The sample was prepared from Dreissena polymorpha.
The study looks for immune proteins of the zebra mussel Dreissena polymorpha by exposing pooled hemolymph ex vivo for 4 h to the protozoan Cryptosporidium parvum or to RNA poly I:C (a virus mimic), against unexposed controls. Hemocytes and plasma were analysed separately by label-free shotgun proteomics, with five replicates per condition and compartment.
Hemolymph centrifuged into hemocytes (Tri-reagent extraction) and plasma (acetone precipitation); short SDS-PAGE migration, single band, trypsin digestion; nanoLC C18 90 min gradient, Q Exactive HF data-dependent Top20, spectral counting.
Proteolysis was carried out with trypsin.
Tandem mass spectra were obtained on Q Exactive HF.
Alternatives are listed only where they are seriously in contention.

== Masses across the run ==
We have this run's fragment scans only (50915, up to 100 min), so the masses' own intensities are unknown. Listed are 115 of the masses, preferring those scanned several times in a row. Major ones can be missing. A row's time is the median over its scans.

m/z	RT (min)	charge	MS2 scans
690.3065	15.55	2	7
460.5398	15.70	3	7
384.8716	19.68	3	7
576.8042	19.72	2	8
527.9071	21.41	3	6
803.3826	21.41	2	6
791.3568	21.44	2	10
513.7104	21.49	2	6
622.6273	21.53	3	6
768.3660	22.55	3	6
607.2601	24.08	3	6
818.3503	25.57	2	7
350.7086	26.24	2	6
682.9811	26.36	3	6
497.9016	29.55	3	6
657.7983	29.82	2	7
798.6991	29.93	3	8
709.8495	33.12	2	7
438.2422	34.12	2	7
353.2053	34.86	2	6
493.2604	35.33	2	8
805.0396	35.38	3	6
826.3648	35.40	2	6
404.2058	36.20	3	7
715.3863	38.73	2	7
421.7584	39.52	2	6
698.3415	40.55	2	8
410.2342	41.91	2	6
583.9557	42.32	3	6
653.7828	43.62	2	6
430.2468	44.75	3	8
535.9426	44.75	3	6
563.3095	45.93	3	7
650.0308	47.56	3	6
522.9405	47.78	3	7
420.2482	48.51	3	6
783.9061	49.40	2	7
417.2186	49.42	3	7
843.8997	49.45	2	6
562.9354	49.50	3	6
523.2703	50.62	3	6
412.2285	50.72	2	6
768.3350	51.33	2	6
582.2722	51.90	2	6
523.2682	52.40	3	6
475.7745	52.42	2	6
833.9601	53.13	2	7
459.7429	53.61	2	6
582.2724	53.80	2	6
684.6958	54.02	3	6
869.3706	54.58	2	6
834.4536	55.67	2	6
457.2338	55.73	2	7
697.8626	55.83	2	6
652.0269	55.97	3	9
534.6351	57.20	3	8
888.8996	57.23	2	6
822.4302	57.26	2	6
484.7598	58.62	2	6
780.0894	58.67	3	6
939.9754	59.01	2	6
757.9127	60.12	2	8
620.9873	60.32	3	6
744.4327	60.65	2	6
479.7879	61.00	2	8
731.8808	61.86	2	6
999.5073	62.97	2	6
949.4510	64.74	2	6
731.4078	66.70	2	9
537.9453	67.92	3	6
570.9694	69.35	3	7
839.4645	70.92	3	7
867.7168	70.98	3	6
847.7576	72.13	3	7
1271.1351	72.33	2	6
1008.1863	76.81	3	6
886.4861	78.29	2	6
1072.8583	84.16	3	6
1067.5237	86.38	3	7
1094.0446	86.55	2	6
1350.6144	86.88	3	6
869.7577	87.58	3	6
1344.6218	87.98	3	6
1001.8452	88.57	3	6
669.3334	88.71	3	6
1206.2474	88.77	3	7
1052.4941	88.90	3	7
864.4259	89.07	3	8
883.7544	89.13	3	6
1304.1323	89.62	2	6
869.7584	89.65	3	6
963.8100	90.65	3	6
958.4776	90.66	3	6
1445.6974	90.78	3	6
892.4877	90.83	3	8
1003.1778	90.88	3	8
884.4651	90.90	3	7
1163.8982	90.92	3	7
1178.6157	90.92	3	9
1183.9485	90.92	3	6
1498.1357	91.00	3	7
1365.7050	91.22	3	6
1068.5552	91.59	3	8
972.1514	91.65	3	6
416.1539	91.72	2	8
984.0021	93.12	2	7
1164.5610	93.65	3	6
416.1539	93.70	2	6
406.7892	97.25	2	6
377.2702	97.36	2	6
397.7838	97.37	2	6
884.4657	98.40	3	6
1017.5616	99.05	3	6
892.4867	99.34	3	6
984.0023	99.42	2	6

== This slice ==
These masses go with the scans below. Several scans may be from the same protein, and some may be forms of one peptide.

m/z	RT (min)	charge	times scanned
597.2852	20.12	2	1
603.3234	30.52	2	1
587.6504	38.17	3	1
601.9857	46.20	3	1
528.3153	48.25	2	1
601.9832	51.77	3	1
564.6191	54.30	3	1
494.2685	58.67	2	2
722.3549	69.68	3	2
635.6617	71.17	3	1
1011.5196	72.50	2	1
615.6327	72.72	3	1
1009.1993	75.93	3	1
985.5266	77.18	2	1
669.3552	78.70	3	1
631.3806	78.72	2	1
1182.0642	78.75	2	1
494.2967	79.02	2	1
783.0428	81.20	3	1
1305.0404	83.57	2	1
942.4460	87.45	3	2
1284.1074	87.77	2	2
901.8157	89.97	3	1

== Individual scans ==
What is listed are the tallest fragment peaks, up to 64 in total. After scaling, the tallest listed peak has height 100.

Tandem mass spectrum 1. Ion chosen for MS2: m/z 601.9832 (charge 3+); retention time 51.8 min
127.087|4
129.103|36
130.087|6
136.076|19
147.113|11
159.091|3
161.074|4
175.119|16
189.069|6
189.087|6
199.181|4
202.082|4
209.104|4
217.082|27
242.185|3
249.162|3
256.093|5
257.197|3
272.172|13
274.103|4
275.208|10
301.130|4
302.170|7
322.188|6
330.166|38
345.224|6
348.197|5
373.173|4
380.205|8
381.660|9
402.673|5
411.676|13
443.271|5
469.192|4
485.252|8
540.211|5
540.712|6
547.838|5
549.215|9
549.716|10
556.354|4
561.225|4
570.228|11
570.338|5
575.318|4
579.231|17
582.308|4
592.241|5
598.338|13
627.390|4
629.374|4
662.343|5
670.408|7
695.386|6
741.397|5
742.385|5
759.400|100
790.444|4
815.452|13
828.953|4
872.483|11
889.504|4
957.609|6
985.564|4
Ranked matches: unknown

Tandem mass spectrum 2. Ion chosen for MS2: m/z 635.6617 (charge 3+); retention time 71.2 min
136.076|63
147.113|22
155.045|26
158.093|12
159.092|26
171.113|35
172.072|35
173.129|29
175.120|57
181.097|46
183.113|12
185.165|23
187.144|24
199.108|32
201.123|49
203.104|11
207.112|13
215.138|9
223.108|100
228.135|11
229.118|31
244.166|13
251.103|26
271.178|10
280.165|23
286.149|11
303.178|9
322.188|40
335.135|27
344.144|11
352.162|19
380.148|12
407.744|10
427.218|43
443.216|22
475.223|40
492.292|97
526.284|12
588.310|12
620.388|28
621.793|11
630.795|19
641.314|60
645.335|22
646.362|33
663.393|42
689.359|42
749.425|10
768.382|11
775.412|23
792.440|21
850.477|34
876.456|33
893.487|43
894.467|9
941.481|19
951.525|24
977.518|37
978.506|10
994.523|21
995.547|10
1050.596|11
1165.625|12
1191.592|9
Ranked matches: unassigned

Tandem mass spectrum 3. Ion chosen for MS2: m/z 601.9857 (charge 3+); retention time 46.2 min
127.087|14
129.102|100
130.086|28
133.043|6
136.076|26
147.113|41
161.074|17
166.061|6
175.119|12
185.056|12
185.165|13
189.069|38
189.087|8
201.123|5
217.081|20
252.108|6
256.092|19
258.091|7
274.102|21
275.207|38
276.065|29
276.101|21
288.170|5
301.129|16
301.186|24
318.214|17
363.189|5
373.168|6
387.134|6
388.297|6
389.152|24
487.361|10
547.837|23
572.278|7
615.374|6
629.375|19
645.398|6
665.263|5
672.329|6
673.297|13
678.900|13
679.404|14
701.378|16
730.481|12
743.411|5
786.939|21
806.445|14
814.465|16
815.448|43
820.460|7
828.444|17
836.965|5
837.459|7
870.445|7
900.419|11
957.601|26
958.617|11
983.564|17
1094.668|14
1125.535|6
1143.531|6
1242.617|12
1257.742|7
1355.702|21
Ranked matches: no peptide assigned

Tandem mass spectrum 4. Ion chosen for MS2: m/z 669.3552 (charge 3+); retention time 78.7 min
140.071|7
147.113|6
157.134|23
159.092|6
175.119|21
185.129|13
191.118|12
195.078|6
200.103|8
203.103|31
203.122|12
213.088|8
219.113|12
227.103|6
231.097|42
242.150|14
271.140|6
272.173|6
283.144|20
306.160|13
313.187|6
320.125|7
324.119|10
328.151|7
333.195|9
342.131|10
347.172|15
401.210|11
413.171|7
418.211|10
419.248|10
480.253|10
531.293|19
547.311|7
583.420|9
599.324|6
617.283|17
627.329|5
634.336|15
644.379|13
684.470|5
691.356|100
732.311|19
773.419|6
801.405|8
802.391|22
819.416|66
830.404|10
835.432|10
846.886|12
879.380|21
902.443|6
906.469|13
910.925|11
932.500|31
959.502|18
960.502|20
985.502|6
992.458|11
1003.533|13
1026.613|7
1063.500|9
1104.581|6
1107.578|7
Ranked matches:
* FAQALIEETALQGSQLMR 0.90
Protein: Netrin module non-TIMP type domain-containing protein (DPMN_128573, A0A9D4H470)
Labelled peaks: y6 at 691.356, y7 at 819.416, ET internal at 231.097, ET-CO internal at 203.103, y8 at 932.500, AL-CO internal at 157.134, y7-NH3 at 802.391, y1 at 175.119, b5 at 531.293, y5 at 634.336, b3 at 347.172, LQ internal at 242.150, y2 at 306.160, AL internal at 185.129, b6 at 644.379, y9 at 1003.533, b2 at 219.113, a2 at 191.118, y7-H2O(2+) at 401.210, y3 at 419.248, b4 at 418.211, AQ internal at 200.103, ET-H2O internal at 213.088, y7-H2O at 801.405, y10 at 1104.581, b9-H2O at 985.502, b7 at 773.419, QAL internal at 313.187, AQA internal at 271.140
Further peaks fit a co-eluting peptide: MVVTGAAAEIALFDAC(+57.02)NPR (3+), giving y2 at 272.173, y5 at 617.283, y6 at 732.311, b9 at 830.404, y7 at 879.380, y8 at 992.458, y9 at 1063.500

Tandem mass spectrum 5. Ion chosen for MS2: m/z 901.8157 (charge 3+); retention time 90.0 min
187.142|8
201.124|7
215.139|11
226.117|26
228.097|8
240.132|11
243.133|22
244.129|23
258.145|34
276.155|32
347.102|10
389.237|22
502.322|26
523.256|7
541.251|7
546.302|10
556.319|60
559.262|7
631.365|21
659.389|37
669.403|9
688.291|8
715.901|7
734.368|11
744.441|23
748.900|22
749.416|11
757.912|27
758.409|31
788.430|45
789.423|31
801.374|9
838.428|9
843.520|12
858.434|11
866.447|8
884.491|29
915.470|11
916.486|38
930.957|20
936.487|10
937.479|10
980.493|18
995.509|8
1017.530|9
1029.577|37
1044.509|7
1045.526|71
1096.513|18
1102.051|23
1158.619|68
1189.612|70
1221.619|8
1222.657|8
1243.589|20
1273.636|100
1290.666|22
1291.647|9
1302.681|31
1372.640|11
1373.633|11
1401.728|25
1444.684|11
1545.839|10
Ranked matches:
* FREIIEQELDKIC(+57.02)GEVLELLEK 0.99
Protein: 14-3-3 domain-containing protein (DPMN_189858, A0A9D4IB75)
Labelled peaks: b10 at 1273.636, b8 at 1045.526, y10 at 1189.612, b9 at 1158.619, b6 at 788.430, b7 at 916.486, b5 at 659.389, y9 at 1029.577, y2-H2O at 258.145, y2 at 276.155, y11 at 1302.681, b12(2+)+i at 758.409, b12(2+) at 757.912, y4 at 502.322, b11 at 1401.728, DK internal at 244.129, y6 at 744.441, y3 at 389.237, EI internal at 243.133, b12-H2O(2+) at 748.900, y5 at 631.365, b15(2+) at 930.957, b16(2+) at 980.493, y7 at 843.520, EI-CO internal at 215.139, b4 at 546.302, C(+57.02)GE internal at 347.102, y13 at 1545.839, a8 at 1017.530, b14(2+) at 866.447, y12(2+) at 715.901

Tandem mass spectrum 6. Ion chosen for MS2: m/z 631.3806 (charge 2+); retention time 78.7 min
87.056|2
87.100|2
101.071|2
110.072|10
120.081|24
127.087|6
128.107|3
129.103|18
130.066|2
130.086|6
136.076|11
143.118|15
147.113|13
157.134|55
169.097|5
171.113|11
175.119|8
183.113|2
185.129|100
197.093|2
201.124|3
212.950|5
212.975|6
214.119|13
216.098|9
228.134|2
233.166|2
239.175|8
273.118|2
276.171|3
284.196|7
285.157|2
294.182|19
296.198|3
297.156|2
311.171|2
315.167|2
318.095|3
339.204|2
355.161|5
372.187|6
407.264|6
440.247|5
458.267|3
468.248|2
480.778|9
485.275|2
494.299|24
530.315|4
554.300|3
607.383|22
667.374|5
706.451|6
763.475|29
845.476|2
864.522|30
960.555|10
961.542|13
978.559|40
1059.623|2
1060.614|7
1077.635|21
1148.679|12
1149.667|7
Ranked matches:
* IAVNTGVLSLFK 0.99
Protein: Laminin G domain-containing protein (DPMN_186673, A0A9D4I9K3)
Labelled peaks: b2 at 185.129, a2 at 157.134, y9 at 978.559, y8 at 864.522, y7 at 763.475, imm(F) at 120.081, y4 at 494.299, y5 at 607.383, y10 at 1077.635, y2 at 294.182, y1-H2O at 129.103, AV-CO internal at 143.118, VN internal at 214.119, y1 at 147.113, y9-NH3 at 961.542, y11 at 1148.679, AV internal at 171.113, y9-H2O at 960.555, y9-H2O(2+) at 480.778, NT internal at 216.098, y10-NH3 at 1060.614, b3 at 284.196, y3 at 407.264, y6 at 706.451, VNTG internal at 372.187, y1-NH3 at 130.086, y10-H2O(2+) at 530.315, LS internal at 201.124, y2-H2O at 276.171, imm(N) at 87.056, LS-H2O internal at 183.113, VNT internal at 315.167, AVN internal at 285.157, VNT-H2O internal at 297.156, y10-H2O at 1059.623, NTG internal at 273.118

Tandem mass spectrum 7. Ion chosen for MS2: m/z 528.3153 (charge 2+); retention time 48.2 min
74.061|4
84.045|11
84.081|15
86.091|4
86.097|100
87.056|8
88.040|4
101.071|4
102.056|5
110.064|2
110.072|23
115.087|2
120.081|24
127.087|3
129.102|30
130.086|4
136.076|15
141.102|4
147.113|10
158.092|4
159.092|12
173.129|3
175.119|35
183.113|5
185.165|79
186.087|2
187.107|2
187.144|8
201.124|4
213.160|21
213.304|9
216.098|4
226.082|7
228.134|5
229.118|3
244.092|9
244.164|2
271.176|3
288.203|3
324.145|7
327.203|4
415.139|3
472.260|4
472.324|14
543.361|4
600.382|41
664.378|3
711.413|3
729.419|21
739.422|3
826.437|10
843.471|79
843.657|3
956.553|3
Ranked matches:
* VINEGAALLR 0.99
Protein: Serine/threonine-protein phosphatase (DPMN_027203, A0A9D4LSF6)
Labelled peaks: imm(L/I) at 86.097, y8 at 843.471, a2 at 185.165, y6 at 600.382, y1 at 175.119, b2 at 213.160, y7 at 729.419, y4 at 472.324, imm(E-H2O) at 84.045, y8-NH3 at 826.437, NE internal at 244.092, imm(N) at 87.056, NE-H2O internal at 226.082, imm(E) at 102.056, IN internal at 228.134, y5 at 543.361, NE-CO internal at 216.098, b3 at 327.203, y1-NH3 at 158.092, y2 at 288.203, y7-H2O at 711.413, y9 at 956.553, y2-NH3 at 271.176

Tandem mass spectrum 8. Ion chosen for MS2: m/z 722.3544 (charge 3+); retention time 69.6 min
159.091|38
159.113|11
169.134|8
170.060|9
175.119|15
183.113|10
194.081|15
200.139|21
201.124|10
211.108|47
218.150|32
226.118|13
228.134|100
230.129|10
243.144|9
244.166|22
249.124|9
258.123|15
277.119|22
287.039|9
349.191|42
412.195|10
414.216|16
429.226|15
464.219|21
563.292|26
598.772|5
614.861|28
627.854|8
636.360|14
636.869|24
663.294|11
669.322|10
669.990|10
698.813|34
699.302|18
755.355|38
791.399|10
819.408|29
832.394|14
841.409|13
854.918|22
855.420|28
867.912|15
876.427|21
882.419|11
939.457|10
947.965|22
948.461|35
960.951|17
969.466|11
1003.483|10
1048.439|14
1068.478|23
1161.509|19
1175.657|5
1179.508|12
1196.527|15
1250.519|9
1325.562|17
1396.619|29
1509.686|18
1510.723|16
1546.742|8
Ranked matches:
* VQWAK(+43.01)LAEQGERFDDMAK 0.90
Protein: 14-3-3 domain-containing protein (DPMN_189858, A0A9D4IB75)
Labelled peaks: b2 at 228.134, b2-NH3 at 211.108, y3 at 349.191, imm(W) at 159.091, y13(2+) at 755.355, y12(2+) at 698.813, y2 at 218.150, y12 at 1396.619, y9 at 1068.478, a2 at 200.139, y4 at 464.219, y15(2+) at 876.427, y13 at 1509.686, y16-NH3(2+) at 960.951, b3 at 414.216, WAK(+43.01) internal at 429.226, y10 at 1196.527, WA internal at 258.123, y15-NH3(2+) at 867.912, y14-NH3(2+) at 832.394, y10-NH3 at 1179.508, y16(2+) at 969.466, y11(2+) at 663.294, y7 at 882.419, WA-CO internal at 230.129, y2-NH3 at 201.124, AK(+43.01) internal at 243.144, y10(2+) at 598.772

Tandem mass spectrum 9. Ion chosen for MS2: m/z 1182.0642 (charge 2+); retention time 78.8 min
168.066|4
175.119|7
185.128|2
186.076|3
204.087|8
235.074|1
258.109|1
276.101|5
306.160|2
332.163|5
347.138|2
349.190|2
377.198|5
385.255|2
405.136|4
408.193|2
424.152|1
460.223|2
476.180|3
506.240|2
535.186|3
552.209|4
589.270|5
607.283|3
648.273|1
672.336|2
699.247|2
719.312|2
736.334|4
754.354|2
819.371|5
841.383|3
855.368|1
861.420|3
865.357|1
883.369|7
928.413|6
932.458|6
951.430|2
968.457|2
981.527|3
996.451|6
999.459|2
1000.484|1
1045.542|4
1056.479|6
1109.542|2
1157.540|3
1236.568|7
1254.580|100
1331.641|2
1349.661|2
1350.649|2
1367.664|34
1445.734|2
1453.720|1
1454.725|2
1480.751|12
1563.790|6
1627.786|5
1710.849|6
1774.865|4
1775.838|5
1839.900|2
Ranked matches:
* LAM(+15.99)QEFM(+15.99)ILPTGASSFTEAMR 0.99
Protein: Enolase (DPMN_159151, A0A9D4IQG2)
Labelled peaks: y12 at 1254.580, y13 at 1367.664, y14 at 1480.751, b7 at 883.369, y1 at 175.119, y12-H2O at 1236.568, b8 at 996.451, y16-CH4SO at 1710.849, y15-CH4SO at 1563.790, y10 at 1056.479, y8 at 928.413, b8-CH4SO at 932.458, y3 at 377.198, b5 at 589.270, b7-CH4SO at 819.371, M(+15.99)Q internal at 276.101, y15 at 1627.786, b3 at 332.163, b9-CH4SO at 1045.542, b6 at 736.334, y16 at 1774.865, y11 at 1157.540, y7 at 841.383, y5 at 607.283, AM(+15.99)QE internal at 476.180, b4 at 460.223, AM(+15.99)Q internal at 347.138, y9 at 999.459, y17-CH4SO at 1839.900, y13-NH3 at 1350.649, y6 at 754.354, b6-NH3 at 719.312, FM(+15.99)I internal at 408.193, y2 at 306.160, b9 at 1109.542, a8 at 968.457, y13-H2O at 1349.661, y4 at 506.240, b6-CH4SO at 672.336, b2 at 185.128, b7-H2O at 865.357, EFM(+15.99) internal at 424.152, QE internal at 258.109

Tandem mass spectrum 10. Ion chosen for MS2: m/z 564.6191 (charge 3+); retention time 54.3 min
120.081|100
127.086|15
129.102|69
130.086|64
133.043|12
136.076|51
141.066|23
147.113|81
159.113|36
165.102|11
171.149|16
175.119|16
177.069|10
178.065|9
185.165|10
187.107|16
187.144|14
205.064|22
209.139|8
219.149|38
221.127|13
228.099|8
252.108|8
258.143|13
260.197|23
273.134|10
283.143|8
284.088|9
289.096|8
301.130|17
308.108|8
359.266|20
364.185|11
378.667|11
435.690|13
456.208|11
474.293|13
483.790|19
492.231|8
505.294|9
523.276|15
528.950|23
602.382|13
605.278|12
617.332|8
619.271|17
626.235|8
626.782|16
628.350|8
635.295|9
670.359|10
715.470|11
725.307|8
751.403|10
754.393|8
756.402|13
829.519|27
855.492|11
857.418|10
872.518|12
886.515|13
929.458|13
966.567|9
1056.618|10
Ranked matches: unassigned

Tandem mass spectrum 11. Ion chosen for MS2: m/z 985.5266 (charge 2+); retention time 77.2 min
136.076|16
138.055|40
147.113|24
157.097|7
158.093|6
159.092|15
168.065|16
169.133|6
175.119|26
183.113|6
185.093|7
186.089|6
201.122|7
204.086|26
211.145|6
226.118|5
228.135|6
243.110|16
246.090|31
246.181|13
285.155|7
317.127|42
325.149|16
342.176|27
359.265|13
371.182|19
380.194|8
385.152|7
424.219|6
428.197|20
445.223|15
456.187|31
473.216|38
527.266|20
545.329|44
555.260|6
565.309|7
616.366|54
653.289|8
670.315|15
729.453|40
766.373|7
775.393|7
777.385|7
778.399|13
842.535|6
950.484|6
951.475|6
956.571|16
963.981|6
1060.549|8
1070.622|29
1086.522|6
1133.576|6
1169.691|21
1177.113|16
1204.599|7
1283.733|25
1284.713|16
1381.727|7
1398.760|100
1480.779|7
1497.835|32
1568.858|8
Ranked matches:
* GVMNAVNN(+0.98)VNNIIAGELVK 0.65
* GVMNAVN(+0.98)NVNNIIAGELVK 0.35
Protein: Enolase (DPMN_159151, A0A9D4IQG2)
Labelled peaks, taking the likeliest candidate: y13 at 1398.760, y6 at 616.366, y5 at 545.329, MNA internal at 317.127, y7 at 729.453, b5 at 473.216, y14 at 1497.835, MN internal at 246.090, b5-NH3 at 456.187, y10 at 1070.622, NNI internal at 342.176, y1 at 147.113, y11 at 1169.691, y12 at 1284.713, y9 at 956.571, a5 at 445.223, y3 at 359.265, y2 at 246.181, y15 at 1568.858, b2 at 157.097, b4-NH3 at 385.152, y13-NH3 at 1381.727, NAV internal at 285.155, NA internal at 186.089, y8 at 842.535, NI internal at 228.135, b6-NH3 at 555.260, NA-CO internal at 158.093

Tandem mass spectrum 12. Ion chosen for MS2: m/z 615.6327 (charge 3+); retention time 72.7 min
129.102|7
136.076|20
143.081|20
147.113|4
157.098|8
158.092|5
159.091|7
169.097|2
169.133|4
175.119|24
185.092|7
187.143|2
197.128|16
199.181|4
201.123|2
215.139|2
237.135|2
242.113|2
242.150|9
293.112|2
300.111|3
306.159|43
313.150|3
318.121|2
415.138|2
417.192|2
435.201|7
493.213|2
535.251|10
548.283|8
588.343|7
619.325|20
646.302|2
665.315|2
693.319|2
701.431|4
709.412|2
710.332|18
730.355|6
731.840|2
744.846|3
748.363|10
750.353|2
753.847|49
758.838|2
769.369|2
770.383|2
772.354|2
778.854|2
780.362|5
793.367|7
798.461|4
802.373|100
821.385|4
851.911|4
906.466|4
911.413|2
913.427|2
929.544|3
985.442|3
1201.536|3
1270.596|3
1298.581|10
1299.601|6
Ranked matches: no confident match

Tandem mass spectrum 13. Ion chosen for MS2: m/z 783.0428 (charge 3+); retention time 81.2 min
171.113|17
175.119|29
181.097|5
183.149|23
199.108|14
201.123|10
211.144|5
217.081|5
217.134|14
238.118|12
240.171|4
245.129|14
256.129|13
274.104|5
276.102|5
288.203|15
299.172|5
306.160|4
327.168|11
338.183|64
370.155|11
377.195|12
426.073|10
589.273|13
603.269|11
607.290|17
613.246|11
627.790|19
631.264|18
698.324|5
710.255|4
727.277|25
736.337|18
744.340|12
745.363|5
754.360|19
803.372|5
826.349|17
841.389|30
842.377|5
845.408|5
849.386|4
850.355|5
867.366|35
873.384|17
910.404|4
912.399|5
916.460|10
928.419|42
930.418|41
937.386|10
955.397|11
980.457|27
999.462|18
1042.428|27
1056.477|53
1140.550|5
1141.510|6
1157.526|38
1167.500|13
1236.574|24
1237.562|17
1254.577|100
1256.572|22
Relative to scan 9, the neutral mass is about 16.01 Da lighter. Recurring here: that scan's y5, y6, y7, y8, y9, y10, y11 and y12. Moved by the same mass: that scan's b7 to 867.366, b8 to 980.457.
Ranked matches:
* LAM(+15.99)QEFMILPTGASSFTEAMR 0.98
Protein: Enolase (DPMN_159151, A0A9D4IQG2)
Labelled peaks: y12 at 1254.577, y10 at 1056.477, y8 at 928.419, y11 at 1157.526, b7 at 867.366, y7 at 841.389, y1 at 175.119, b8 at 980.457, y12-H2O at 1236.574, LP-CO internal at 183.149, y6 at 754.360, y12(2+) at 627.790, b6 at 736.337, y9 at 999.462, y5 at 607.290, y12-NH3 at 1237.562, PT-CO internal at 171.113, PT internal at 199.108, b5 at 589.273, PTG internal at 256.129, PTG-H2O internal at 238.118, y3 at 377.195, PTGA internal at 327.168, b8-CH4SO at 916.460, b7-CH4SO at 803.372, PT-H2O internal at 181.097, LP internal at 211.144, M(+15.99)Q internal at 276.102, b7-NH3 at 850.355, y8-H2O at 910.404, y2 at 306.160

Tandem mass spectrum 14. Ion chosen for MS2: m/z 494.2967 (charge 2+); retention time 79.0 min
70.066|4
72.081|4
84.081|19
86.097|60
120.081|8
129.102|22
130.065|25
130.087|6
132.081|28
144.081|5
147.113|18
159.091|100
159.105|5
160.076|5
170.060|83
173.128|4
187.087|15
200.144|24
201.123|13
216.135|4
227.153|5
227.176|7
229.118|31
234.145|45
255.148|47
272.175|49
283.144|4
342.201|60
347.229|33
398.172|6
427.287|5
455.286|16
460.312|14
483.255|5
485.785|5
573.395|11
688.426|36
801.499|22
Ranked matches:
* WLDLLLSK 0.99
Protein: Laminin G domain-containing protein (DPMN_186673, A0A9D4I9K3)
Labelled peaks: imm(W) at 159.091, LDL internal at 342.201, imm(L/I) at 86.097, a2 at 272.175, y2 at 234.145, y6 at 688.426, y3 at 347.229, LD internal at 229.118, y1-H2O at 129.102, y7 at 801.499, imm(K-NH3) at 84.081, y1 at 147.113, LDLL internal at 455.286, y4 at 460.312, LS internal at 201.123, y5 at 573.395, LL internal at 227.176, y1-NH3 at 130.087, precursor-NH3(2+) at 485.785, y2-H2O at 216.135, LS-CO internal at 173.128

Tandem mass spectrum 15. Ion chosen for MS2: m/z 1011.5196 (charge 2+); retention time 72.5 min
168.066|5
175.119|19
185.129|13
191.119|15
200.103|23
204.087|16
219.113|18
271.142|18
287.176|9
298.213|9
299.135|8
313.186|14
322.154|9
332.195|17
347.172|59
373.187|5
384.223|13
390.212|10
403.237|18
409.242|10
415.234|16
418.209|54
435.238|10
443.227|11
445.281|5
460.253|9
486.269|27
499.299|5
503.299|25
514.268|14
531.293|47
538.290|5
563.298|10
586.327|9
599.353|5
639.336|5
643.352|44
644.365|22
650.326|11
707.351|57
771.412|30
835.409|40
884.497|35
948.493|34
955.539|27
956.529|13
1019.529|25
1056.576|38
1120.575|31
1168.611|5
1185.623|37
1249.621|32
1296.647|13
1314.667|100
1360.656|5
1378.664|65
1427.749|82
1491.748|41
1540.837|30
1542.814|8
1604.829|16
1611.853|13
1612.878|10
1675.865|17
Against scan 4, this peptide measures about 15.98 Da heavier. The peaks in common include scan 4's b2, b3, b4, b5 and y1. Shifted by that mass: scan 4's y3 to 435.238, y5 to 650.326, y6 to 707.351, y7 to 835.409, y8 to 948.493.
Ranked matches:
* FAQALIEETALQGSQLM(+15.99)R 0.99
Protein: Netrin module non-TIMP type domain-containing protein (DPMN_128573, A0A9D4H470)
Labelled peaks: y12-CH4SO at 1314.667, y13-CH4SO at 1427.749, y12 at 1378.664, b3 at 347.172, y6 at 707.351, b4 at 418.209, b5 at 531.293, y6-CH4SO at 643.352, y13 at 1491.748, y7 at 835.409, y10-CH4SO at 1056.576, y11-CH4SO at 1185.623, y8-CH4SO at 884.497, y8 at 948.493, y11 at 1249.621, y10 at 1120.575, y7-CH4SO at 771.412, y14-CH4SO at 1540.837, y9-CH4SO at 955.539, a5 at 503.299, y9 at 1019.529, AQ internal at 200.103, y1 at 175.119, b2 at 219.113, AQA internal at 271.142, y15 at 1675.865, y14 at 1604.829, a2 at 191.119, QAL internal at 313.186, b5-NH3 at 514.268, AL internal at 185.129, AQAL internal at 384.223, y5 at 650.326, y3 at 435.238, y4 at 563.298, a4 at 390.212, y2 at 322.154, ALI internal at 298.213, y5-CH4SO at 586.327, y12-H2O at 1360.656, y4-CH4SO at 499.299

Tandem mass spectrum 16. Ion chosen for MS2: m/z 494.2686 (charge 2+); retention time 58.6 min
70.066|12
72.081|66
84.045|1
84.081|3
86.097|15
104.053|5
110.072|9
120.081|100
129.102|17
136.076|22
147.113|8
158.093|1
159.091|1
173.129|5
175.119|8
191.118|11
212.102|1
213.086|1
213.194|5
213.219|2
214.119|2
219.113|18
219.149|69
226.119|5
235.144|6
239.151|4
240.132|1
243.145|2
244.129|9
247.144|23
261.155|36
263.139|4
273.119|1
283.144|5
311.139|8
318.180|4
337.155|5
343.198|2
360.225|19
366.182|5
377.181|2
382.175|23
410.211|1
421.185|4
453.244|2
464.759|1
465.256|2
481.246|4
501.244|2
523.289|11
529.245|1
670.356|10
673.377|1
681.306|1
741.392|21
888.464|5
Ranked matches:
* VFYLK(+43.01)M(+15.99)K 0.35
* another sequence or form 0.65
Protein: 14-3-3 domain-containing protein (DPMN_189858, A0A9D4IB75), if the peptide is right
Labelled peaks: imm(F) at 120.081, a2 at 219.149, imm(V) at 72.081, b2 at 247.144, imm(Y) at 136.076, y5 at 741.392, y1-H2O at 129.102, imm(L/I) at 86.097, b4 at 523.289, FY internal at 311.139, y1 at 147.113, imm(M) at 104.053, FY-CO internal at 283.144, y6 at 888.464, imm(K-NH3) at 84.081, y3 at 465.256, b3 at 410.211

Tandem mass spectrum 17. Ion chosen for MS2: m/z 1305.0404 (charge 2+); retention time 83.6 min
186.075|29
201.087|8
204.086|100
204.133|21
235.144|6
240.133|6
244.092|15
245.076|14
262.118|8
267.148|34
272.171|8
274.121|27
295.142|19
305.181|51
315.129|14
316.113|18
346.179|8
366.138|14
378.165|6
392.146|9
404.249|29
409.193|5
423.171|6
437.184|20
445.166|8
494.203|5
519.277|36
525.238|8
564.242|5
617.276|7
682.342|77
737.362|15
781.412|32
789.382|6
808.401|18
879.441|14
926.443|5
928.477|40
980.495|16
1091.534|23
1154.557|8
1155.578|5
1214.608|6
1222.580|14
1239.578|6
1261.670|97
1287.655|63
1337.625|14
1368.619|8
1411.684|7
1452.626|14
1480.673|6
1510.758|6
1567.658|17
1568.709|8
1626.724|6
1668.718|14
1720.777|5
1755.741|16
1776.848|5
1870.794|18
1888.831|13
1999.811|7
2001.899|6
Ranked matches: unassigned

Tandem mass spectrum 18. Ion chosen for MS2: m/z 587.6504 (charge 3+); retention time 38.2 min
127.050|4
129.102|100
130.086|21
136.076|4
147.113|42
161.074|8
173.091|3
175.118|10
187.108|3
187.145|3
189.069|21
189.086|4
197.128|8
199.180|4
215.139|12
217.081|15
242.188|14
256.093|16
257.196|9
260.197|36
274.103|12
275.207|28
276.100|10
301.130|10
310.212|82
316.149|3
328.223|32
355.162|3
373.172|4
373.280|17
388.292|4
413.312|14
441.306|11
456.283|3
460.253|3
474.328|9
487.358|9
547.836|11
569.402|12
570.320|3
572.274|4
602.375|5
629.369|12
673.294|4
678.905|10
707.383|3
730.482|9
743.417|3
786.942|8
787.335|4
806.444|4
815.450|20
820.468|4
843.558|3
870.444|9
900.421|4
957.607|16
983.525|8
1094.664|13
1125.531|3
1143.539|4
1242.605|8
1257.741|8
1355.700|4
Ranked matches:
* MGSEVYHNLKDVIKK 0.99
Protein: Enolase (DPMN_159151, A0A9D4IQG2)
Labelled peaks: y1-H2O at 129.102, y1 at 147.113, y2 at 275.207, b2 at 189.069, y1-NH3 at 130.086, y14(2+) at 815.450, y8 at 957.607, GSE-H2O internal at 256.093, y9 at 1094.664, GSE internal at 274.103, y10(2+) at 629.369, y9(2+) at 547.836, b3 at 276.100, y11(2+) at 678.905, y2-H2O at 257.196, y6 at 730.482, y4 at 487.358, y10 at 1257.741, a2 at 161.074, y13(2+) at 786.942, y3 at 388.292, imm(Y) at 136.076, y14-H2O(2+) at 806.444, GSEV internal at 373.172, LKDV internal at 456.283, y12(2+) at 743.417, SEV internal at 316.149, y7 at 843.558

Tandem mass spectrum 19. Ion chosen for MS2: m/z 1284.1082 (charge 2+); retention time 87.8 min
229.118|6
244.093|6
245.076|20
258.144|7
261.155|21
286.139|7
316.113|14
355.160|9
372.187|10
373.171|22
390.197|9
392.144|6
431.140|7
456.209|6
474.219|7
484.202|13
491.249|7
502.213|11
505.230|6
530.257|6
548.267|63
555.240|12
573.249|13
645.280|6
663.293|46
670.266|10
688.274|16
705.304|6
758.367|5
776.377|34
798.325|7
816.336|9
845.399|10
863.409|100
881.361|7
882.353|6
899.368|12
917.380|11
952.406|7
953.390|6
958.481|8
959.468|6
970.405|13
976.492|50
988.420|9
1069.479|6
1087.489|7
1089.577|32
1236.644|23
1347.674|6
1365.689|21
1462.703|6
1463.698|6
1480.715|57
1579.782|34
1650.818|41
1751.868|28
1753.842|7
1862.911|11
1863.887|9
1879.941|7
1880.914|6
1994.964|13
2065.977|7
Ranked matches:
* SGLDEADQTAVDEFLLSLDGTENK 0.99
Protein: Enolase (DPMN_159151, A0A9D4IQG2)
Labelled peaks: y8 at 863.409, y5 at 548.267, y13 at 1480.715, y9 at 976.492, y6 at 663.293, y15 at 1650.818, y7 at 776.377, y14 at 1579.782, y10 at 1089.577, y16 at 1751.868, y11 at 1236.644, b4 at 373.171, y12 at 1365.689, y2 at 261.155, DE internal at 245.076, b7 at 688.274, DEA internal at 316.113, b6 at 573.249, b10-H2O at 970.405, b5-H2O at 484.202, y18 at 1994.964, b9-H2O at 899.368, b6-H2O at 555.240, b9 at 917.380, b5 at 502.213, y17-NH3 at 1862.911, y8-H2O at 845.399, y3-H2O at 372.187, b7-H2O at 670.266, b8 at 816.336, b4-H2O at 355.160, b10 at 988.420, y3 at 390.197, y9-H2O at 958.481, b11 at 1087.489, y4-NH3 at 474.219, DEAD internal at 431.140, b3 at 258.144, y17 at 1879.941, y4 at 491.249, b8-H2O at 798.325, y19 at 2065.977, GLD internal at 286.139, y5-H2O at 530.257, b11-H2O at 1069.479, DQ internal at 244.093, DEF internal at 392.144, y13-NH3 at 1463.698, y6-H2O at 645.280, y13-H2O at 1462.703, DEFL internal at 505.230, y12-H2O at 1347.674, LD internal at 229.118, y9-NH3 at 959.468, y7-H2O at 758.367

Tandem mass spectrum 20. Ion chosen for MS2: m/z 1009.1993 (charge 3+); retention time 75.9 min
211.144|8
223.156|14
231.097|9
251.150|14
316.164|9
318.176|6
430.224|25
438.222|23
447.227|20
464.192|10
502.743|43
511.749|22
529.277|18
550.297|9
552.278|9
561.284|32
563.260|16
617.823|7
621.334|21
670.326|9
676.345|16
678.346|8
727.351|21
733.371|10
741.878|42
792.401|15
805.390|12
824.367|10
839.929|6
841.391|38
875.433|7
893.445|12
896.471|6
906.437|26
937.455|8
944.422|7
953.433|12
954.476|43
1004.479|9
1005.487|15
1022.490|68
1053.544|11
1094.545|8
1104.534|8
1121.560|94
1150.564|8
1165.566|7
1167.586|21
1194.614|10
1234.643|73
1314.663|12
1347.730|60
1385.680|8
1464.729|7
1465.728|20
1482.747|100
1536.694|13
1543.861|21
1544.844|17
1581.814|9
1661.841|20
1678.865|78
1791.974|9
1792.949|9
Ranked matches:
* HIADLAGNTEVILPVPAFNVINGGSHAGNK 0.99
Protein: Enolase (DPMN_159151, A0A9D4IQG2)
Labelled peaks: y15 at 1482.747, b11 at 1121.560, y17 at 1678.865, b12 at 1234.643, b10 at 1022.490, b13 at 1347.730, b10-H2O(2+) at 502.743, y10 at 954.476, y15(2+) at 741.878, y9 at 841.391, b11(2+) at 561.284, b9-H2O(2+) at 438.222, b10(2+) at 511.749, y12 at 1167.586, b15 at 1543.861, b6 at 621.334, y8 at 727.351, y17-NH3 at 1661.841, y15-NH3 at 1465.728, b9(2+) at 447.227, PAFNV internal at 529.277, b8 at 792.401, b2 at 251.150, a2 at 223.156, y13 at 1314.663, b9 at 893.445, y11 at 1053.544, y15-NH3(2+) at 733.371, y9-NH3 at 824.367, y24-NH3(2+) at 1194.614, y7 at 670.326, b11-H2O(2+) at 552.278, y16 at 1581.814, b5 at 550.297, TE internal at 231.097, b10-H2O at 1004.479, PAF internal at 316.164, LP internal at 211.144, y12-NH3 at 1150.564, b11-NH3 at 1104.534, y10-NH3 at 937.455, y14 at 1385.680, b12(2+) at 617.823, b9-H2O at 875.433, y15-H2O at 1464.729, y3 at 318.176, y18(2+) at 896.471, y17(2+) at 839.929

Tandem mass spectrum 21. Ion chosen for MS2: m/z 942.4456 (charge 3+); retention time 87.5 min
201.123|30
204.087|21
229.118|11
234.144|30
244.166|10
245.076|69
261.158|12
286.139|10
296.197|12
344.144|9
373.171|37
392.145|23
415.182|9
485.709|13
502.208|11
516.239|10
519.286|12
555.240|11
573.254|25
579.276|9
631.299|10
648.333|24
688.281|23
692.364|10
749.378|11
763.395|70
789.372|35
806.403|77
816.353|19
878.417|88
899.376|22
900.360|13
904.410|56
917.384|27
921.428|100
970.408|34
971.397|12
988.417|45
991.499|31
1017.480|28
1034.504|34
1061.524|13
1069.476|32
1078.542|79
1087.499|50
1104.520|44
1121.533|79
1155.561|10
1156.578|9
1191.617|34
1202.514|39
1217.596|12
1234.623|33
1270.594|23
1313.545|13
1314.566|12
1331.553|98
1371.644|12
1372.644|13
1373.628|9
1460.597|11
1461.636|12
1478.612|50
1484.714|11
Compared with scan 19, this peptide measures about 258.11 Da heavier. The peaks in common include that scan's b4, b5, b6, b7, b8, b9, b10 and b11. Shifted by that mass: that scan's y4 to 749.378 (y6 here), y7 to 1034.504 (y9 here), y8 to 1121.533 (y10 here), y9 to 1234.623 (y11 here).
Ranked matches:
* SGLDEADQTAVDEFLLSLDGTENK(+43.01)SK 0.90
Protein: Enolase (DPMN_159151, A0A9D4IQG2)
Labelled peaks: y8 at 921.428, b13 at 1331.553, y10 at 1121.533, y7 at 806.403, DE internal at 245.076, y8-NH3 at 904.410, b14 at 1478.612, b11 at 1087.499, b10 at 988.417, y10-NH3 at 1104.520, b12 at 1202.514, b4 at 373.171, y7-NH3 at 789.372, y9 at 1034.504, b10-H2O at 970.408, y11 at 1234.623, b11-H2O at 1069.476, LS internal at 201.123, y2 at 234.144, y9-NH3 at 1017.480, b9 at 917.384, b6 at 573.254, y5 at 648.333, DEF internal at 392.145, b7 at 688.281, b9-H2O at 899.376, b8 at 816.353, b9-NH3 at 900.360, b13-H2O at 1313.545, y11-NH3 at 1217.596, y4 at 519.286, b10-NH3 at 971.397, FL internal at 261.158, LD internal at 229.118, y6 at 749.378, b5 at 502.208, b14-H2O at 1460.597, b6-H2O at 555.240, TENK(+43.01) internal at 516.239, y5-NH3 at 631.299, GLD internal at 286.139, VDE internal at 344.144, GLDE internal at 415.182

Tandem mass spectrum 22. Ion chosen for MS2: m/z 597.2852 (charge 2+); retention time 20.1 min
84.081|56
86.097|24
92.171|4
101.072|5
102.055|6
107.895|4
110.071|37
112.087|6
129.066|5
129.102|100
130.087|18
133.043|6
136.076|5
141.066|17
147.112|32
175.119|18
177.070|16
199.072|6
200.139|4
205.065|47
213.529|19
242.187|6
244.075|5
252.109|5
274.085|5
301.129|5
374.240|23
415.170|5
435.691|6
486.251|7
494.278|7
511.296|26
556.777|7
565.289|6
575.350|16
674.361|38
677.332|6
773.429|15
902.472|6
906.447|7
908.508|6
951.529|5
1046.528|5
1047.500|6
Ranked matches:
* M(+15.99)GSEVYHNLK 0.99
Protein: Enolase (DPMN_159151, A0A9D4IQG2)
Labelled peaks: y1-H2O at 129.102, imm(K-NH3) at 84.081, b2 at 205.065, y5 at 674.361, imm(H) at 110.071, y1 at 147.112, y4 at 511.296, imm(L/I) at 86.097, y3 at 374.240, y1-NH3 at 130.087, b2-CH4SO at 141.066, a2 at 177.070, y6 at 773.429, y4-NH3 at 494.278, y8-H2O(2+) at 486.251, imm(E) at 102.055, precursor-CH4SO(2+) at 565.289, y7 at 902.472, y2-H2O at 242.187, HN internal at 252.109, y9 at 1046.528, YH internal at 301.129, b3-H2O at 274.085, imm(Y) at 136.076, YHN internal at 415.170

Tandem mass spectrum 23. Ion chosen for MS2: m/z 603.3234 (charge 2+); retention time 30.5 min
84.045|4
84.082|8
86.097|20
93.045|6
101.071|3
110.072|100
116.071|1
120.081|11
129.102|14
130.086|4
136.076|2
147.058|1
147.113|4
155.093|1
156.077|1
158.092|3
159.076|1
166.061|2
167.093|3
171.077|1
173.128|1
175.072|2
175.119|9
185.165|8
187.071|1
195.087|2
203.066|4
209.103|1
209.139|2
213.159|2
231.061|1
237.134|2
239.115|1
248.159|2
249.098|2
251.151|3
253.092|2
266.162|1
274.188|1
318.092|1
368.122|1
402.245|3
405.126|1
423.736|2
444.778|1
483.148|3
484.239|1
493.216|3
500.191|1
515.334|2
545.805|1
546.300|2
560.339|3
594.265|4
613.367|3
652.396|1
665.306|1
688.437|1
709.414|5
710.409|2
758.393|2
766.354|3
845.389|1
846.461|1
Ranked matches:
* DSDSLKAQLTK 0.99
Protein: 14-3-3 domain-containing protein (DPMN_189858, A0A9D4IB75)
Labelled peaks: imm(L/I) at 86.097, y1-H2O at 129.102, imm(K-NH3) at 84.082, imm(Q-NH3) at 84.045, y1 at 147.113, b2 at 203.066, y1-NH3 at 130.086, y5 at 560.339, imm(Q) at 101.071, a2 at 175.072, y2 at 248.159, y10(2+) at 545.805, b8 at 845.389, y6 at 688.437, b3 at 318.092, b4 at 405.126, b5-H2O at 500.191, y8(2+) at 444.778

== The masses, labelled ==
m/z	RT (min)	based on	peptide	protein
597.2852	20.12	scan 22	M(+15.99)GSEVYHNLK	Enolase (A0A9D4IQG2)
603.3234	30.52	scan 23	DSDSLKAQLTK	14-3-3 domain-containing protein (A0A9D4IB75)
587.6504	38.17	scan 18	MGSEVYHNLKDVIKK	Enolase (A0A9D4IQG2)
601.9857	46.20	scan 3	unlabelled	-
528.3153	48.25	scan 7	VINEGAALLR	Serine/threonine-protein phosphatase (A0A9D4LSF6)
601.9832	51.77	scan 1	unlabelled	-
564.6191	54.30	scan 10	unlabelled	-
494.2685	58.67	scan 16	VFYLK(+43.01)M(+15.99)K (only a guess)	14-3-3 domain-containing protein (A0A9D4IB75), if the peptide is right
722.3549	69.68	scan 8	VQWAK(+43.01)LAEQGERFDDMAK	14-3-3 domain-containing protein (A0A9D4IB75)
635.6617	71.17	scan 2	unlabelled	-
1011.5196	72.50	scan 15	FAQALIEETALQGSQLM(+15.99)R	Netrin module non-TIMP type domain-containing protein (A0A9D4H470)
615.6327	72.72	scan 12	unlabelled	-
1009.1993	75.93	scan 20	HIADLAGNTEVILPVPAFNVINGGSHAGNK	Enolase (A0A9D4IQG2)
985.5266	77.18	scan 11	GVMNAVNN(+0.98)VNNIIAGELVK (site uncertain)	Enolase (A0A9D4IQG2)
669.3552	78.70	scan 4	FAQALIEETALQGSQLMR	Netrin module non-TIMP type domain-containing protein (A0A9D4H470)
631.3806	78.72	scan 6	IAVNTGVLSLFK	Laminin G domain-containing protein (A0A9D4I9K3)
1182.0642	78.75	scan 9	LAM(+15.99)QEFM(+15.99)ILPTGASSFTEAMR	Enolase (A0A9D4IQG2)
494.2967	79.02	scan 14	WLDLLLSK	Laminin G domain-containing protein (A0A9D4I9K3)
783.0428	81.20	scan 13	LAM(+15.99)QEFMILPTGASSFTEAMR	Enolase (A0A9D4IQG2)
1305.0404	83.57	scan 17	unlabelled	-
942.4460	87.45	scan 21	SGLDEADQTAVDEFLLSLDGTENK(+43.01)SK	Enolase (A0A9D4IQG2)
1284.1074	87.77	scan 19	SGLDEADQTAVDEFLLSLDGTENK	Enolase (A0A9D4IQG2)
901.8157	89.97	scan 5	FREIIEQELDKIC(+57.02)GEVLELLEK	14-3-3 domain-containing protein (A0A9D4IB75)

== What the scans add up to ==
- Scans 5, 8 and 23: 3 peptides of 14-3-3 domain-containing protein (DPMN_189858, A0A9D4IB75). These scans cover residues 8-25, 77-87 and 89-110 of its 248 residues. Scan 16 may belong here too.
- Scans 6 and 14: 2 peptides of Laminin G domain-containing protein (DPMN_186673, A0A9D4I9K3). These scans cover residues 308-319 and 354-361 of its 505 residues.
- Scans 9, 11, 13, 18, 19, 20, 21 and 22: 7 peptides of Enolase (DPMN_159151, A0A9D4IQG2). These scans cover residues 61-105 and 133-198 of its 436 residues.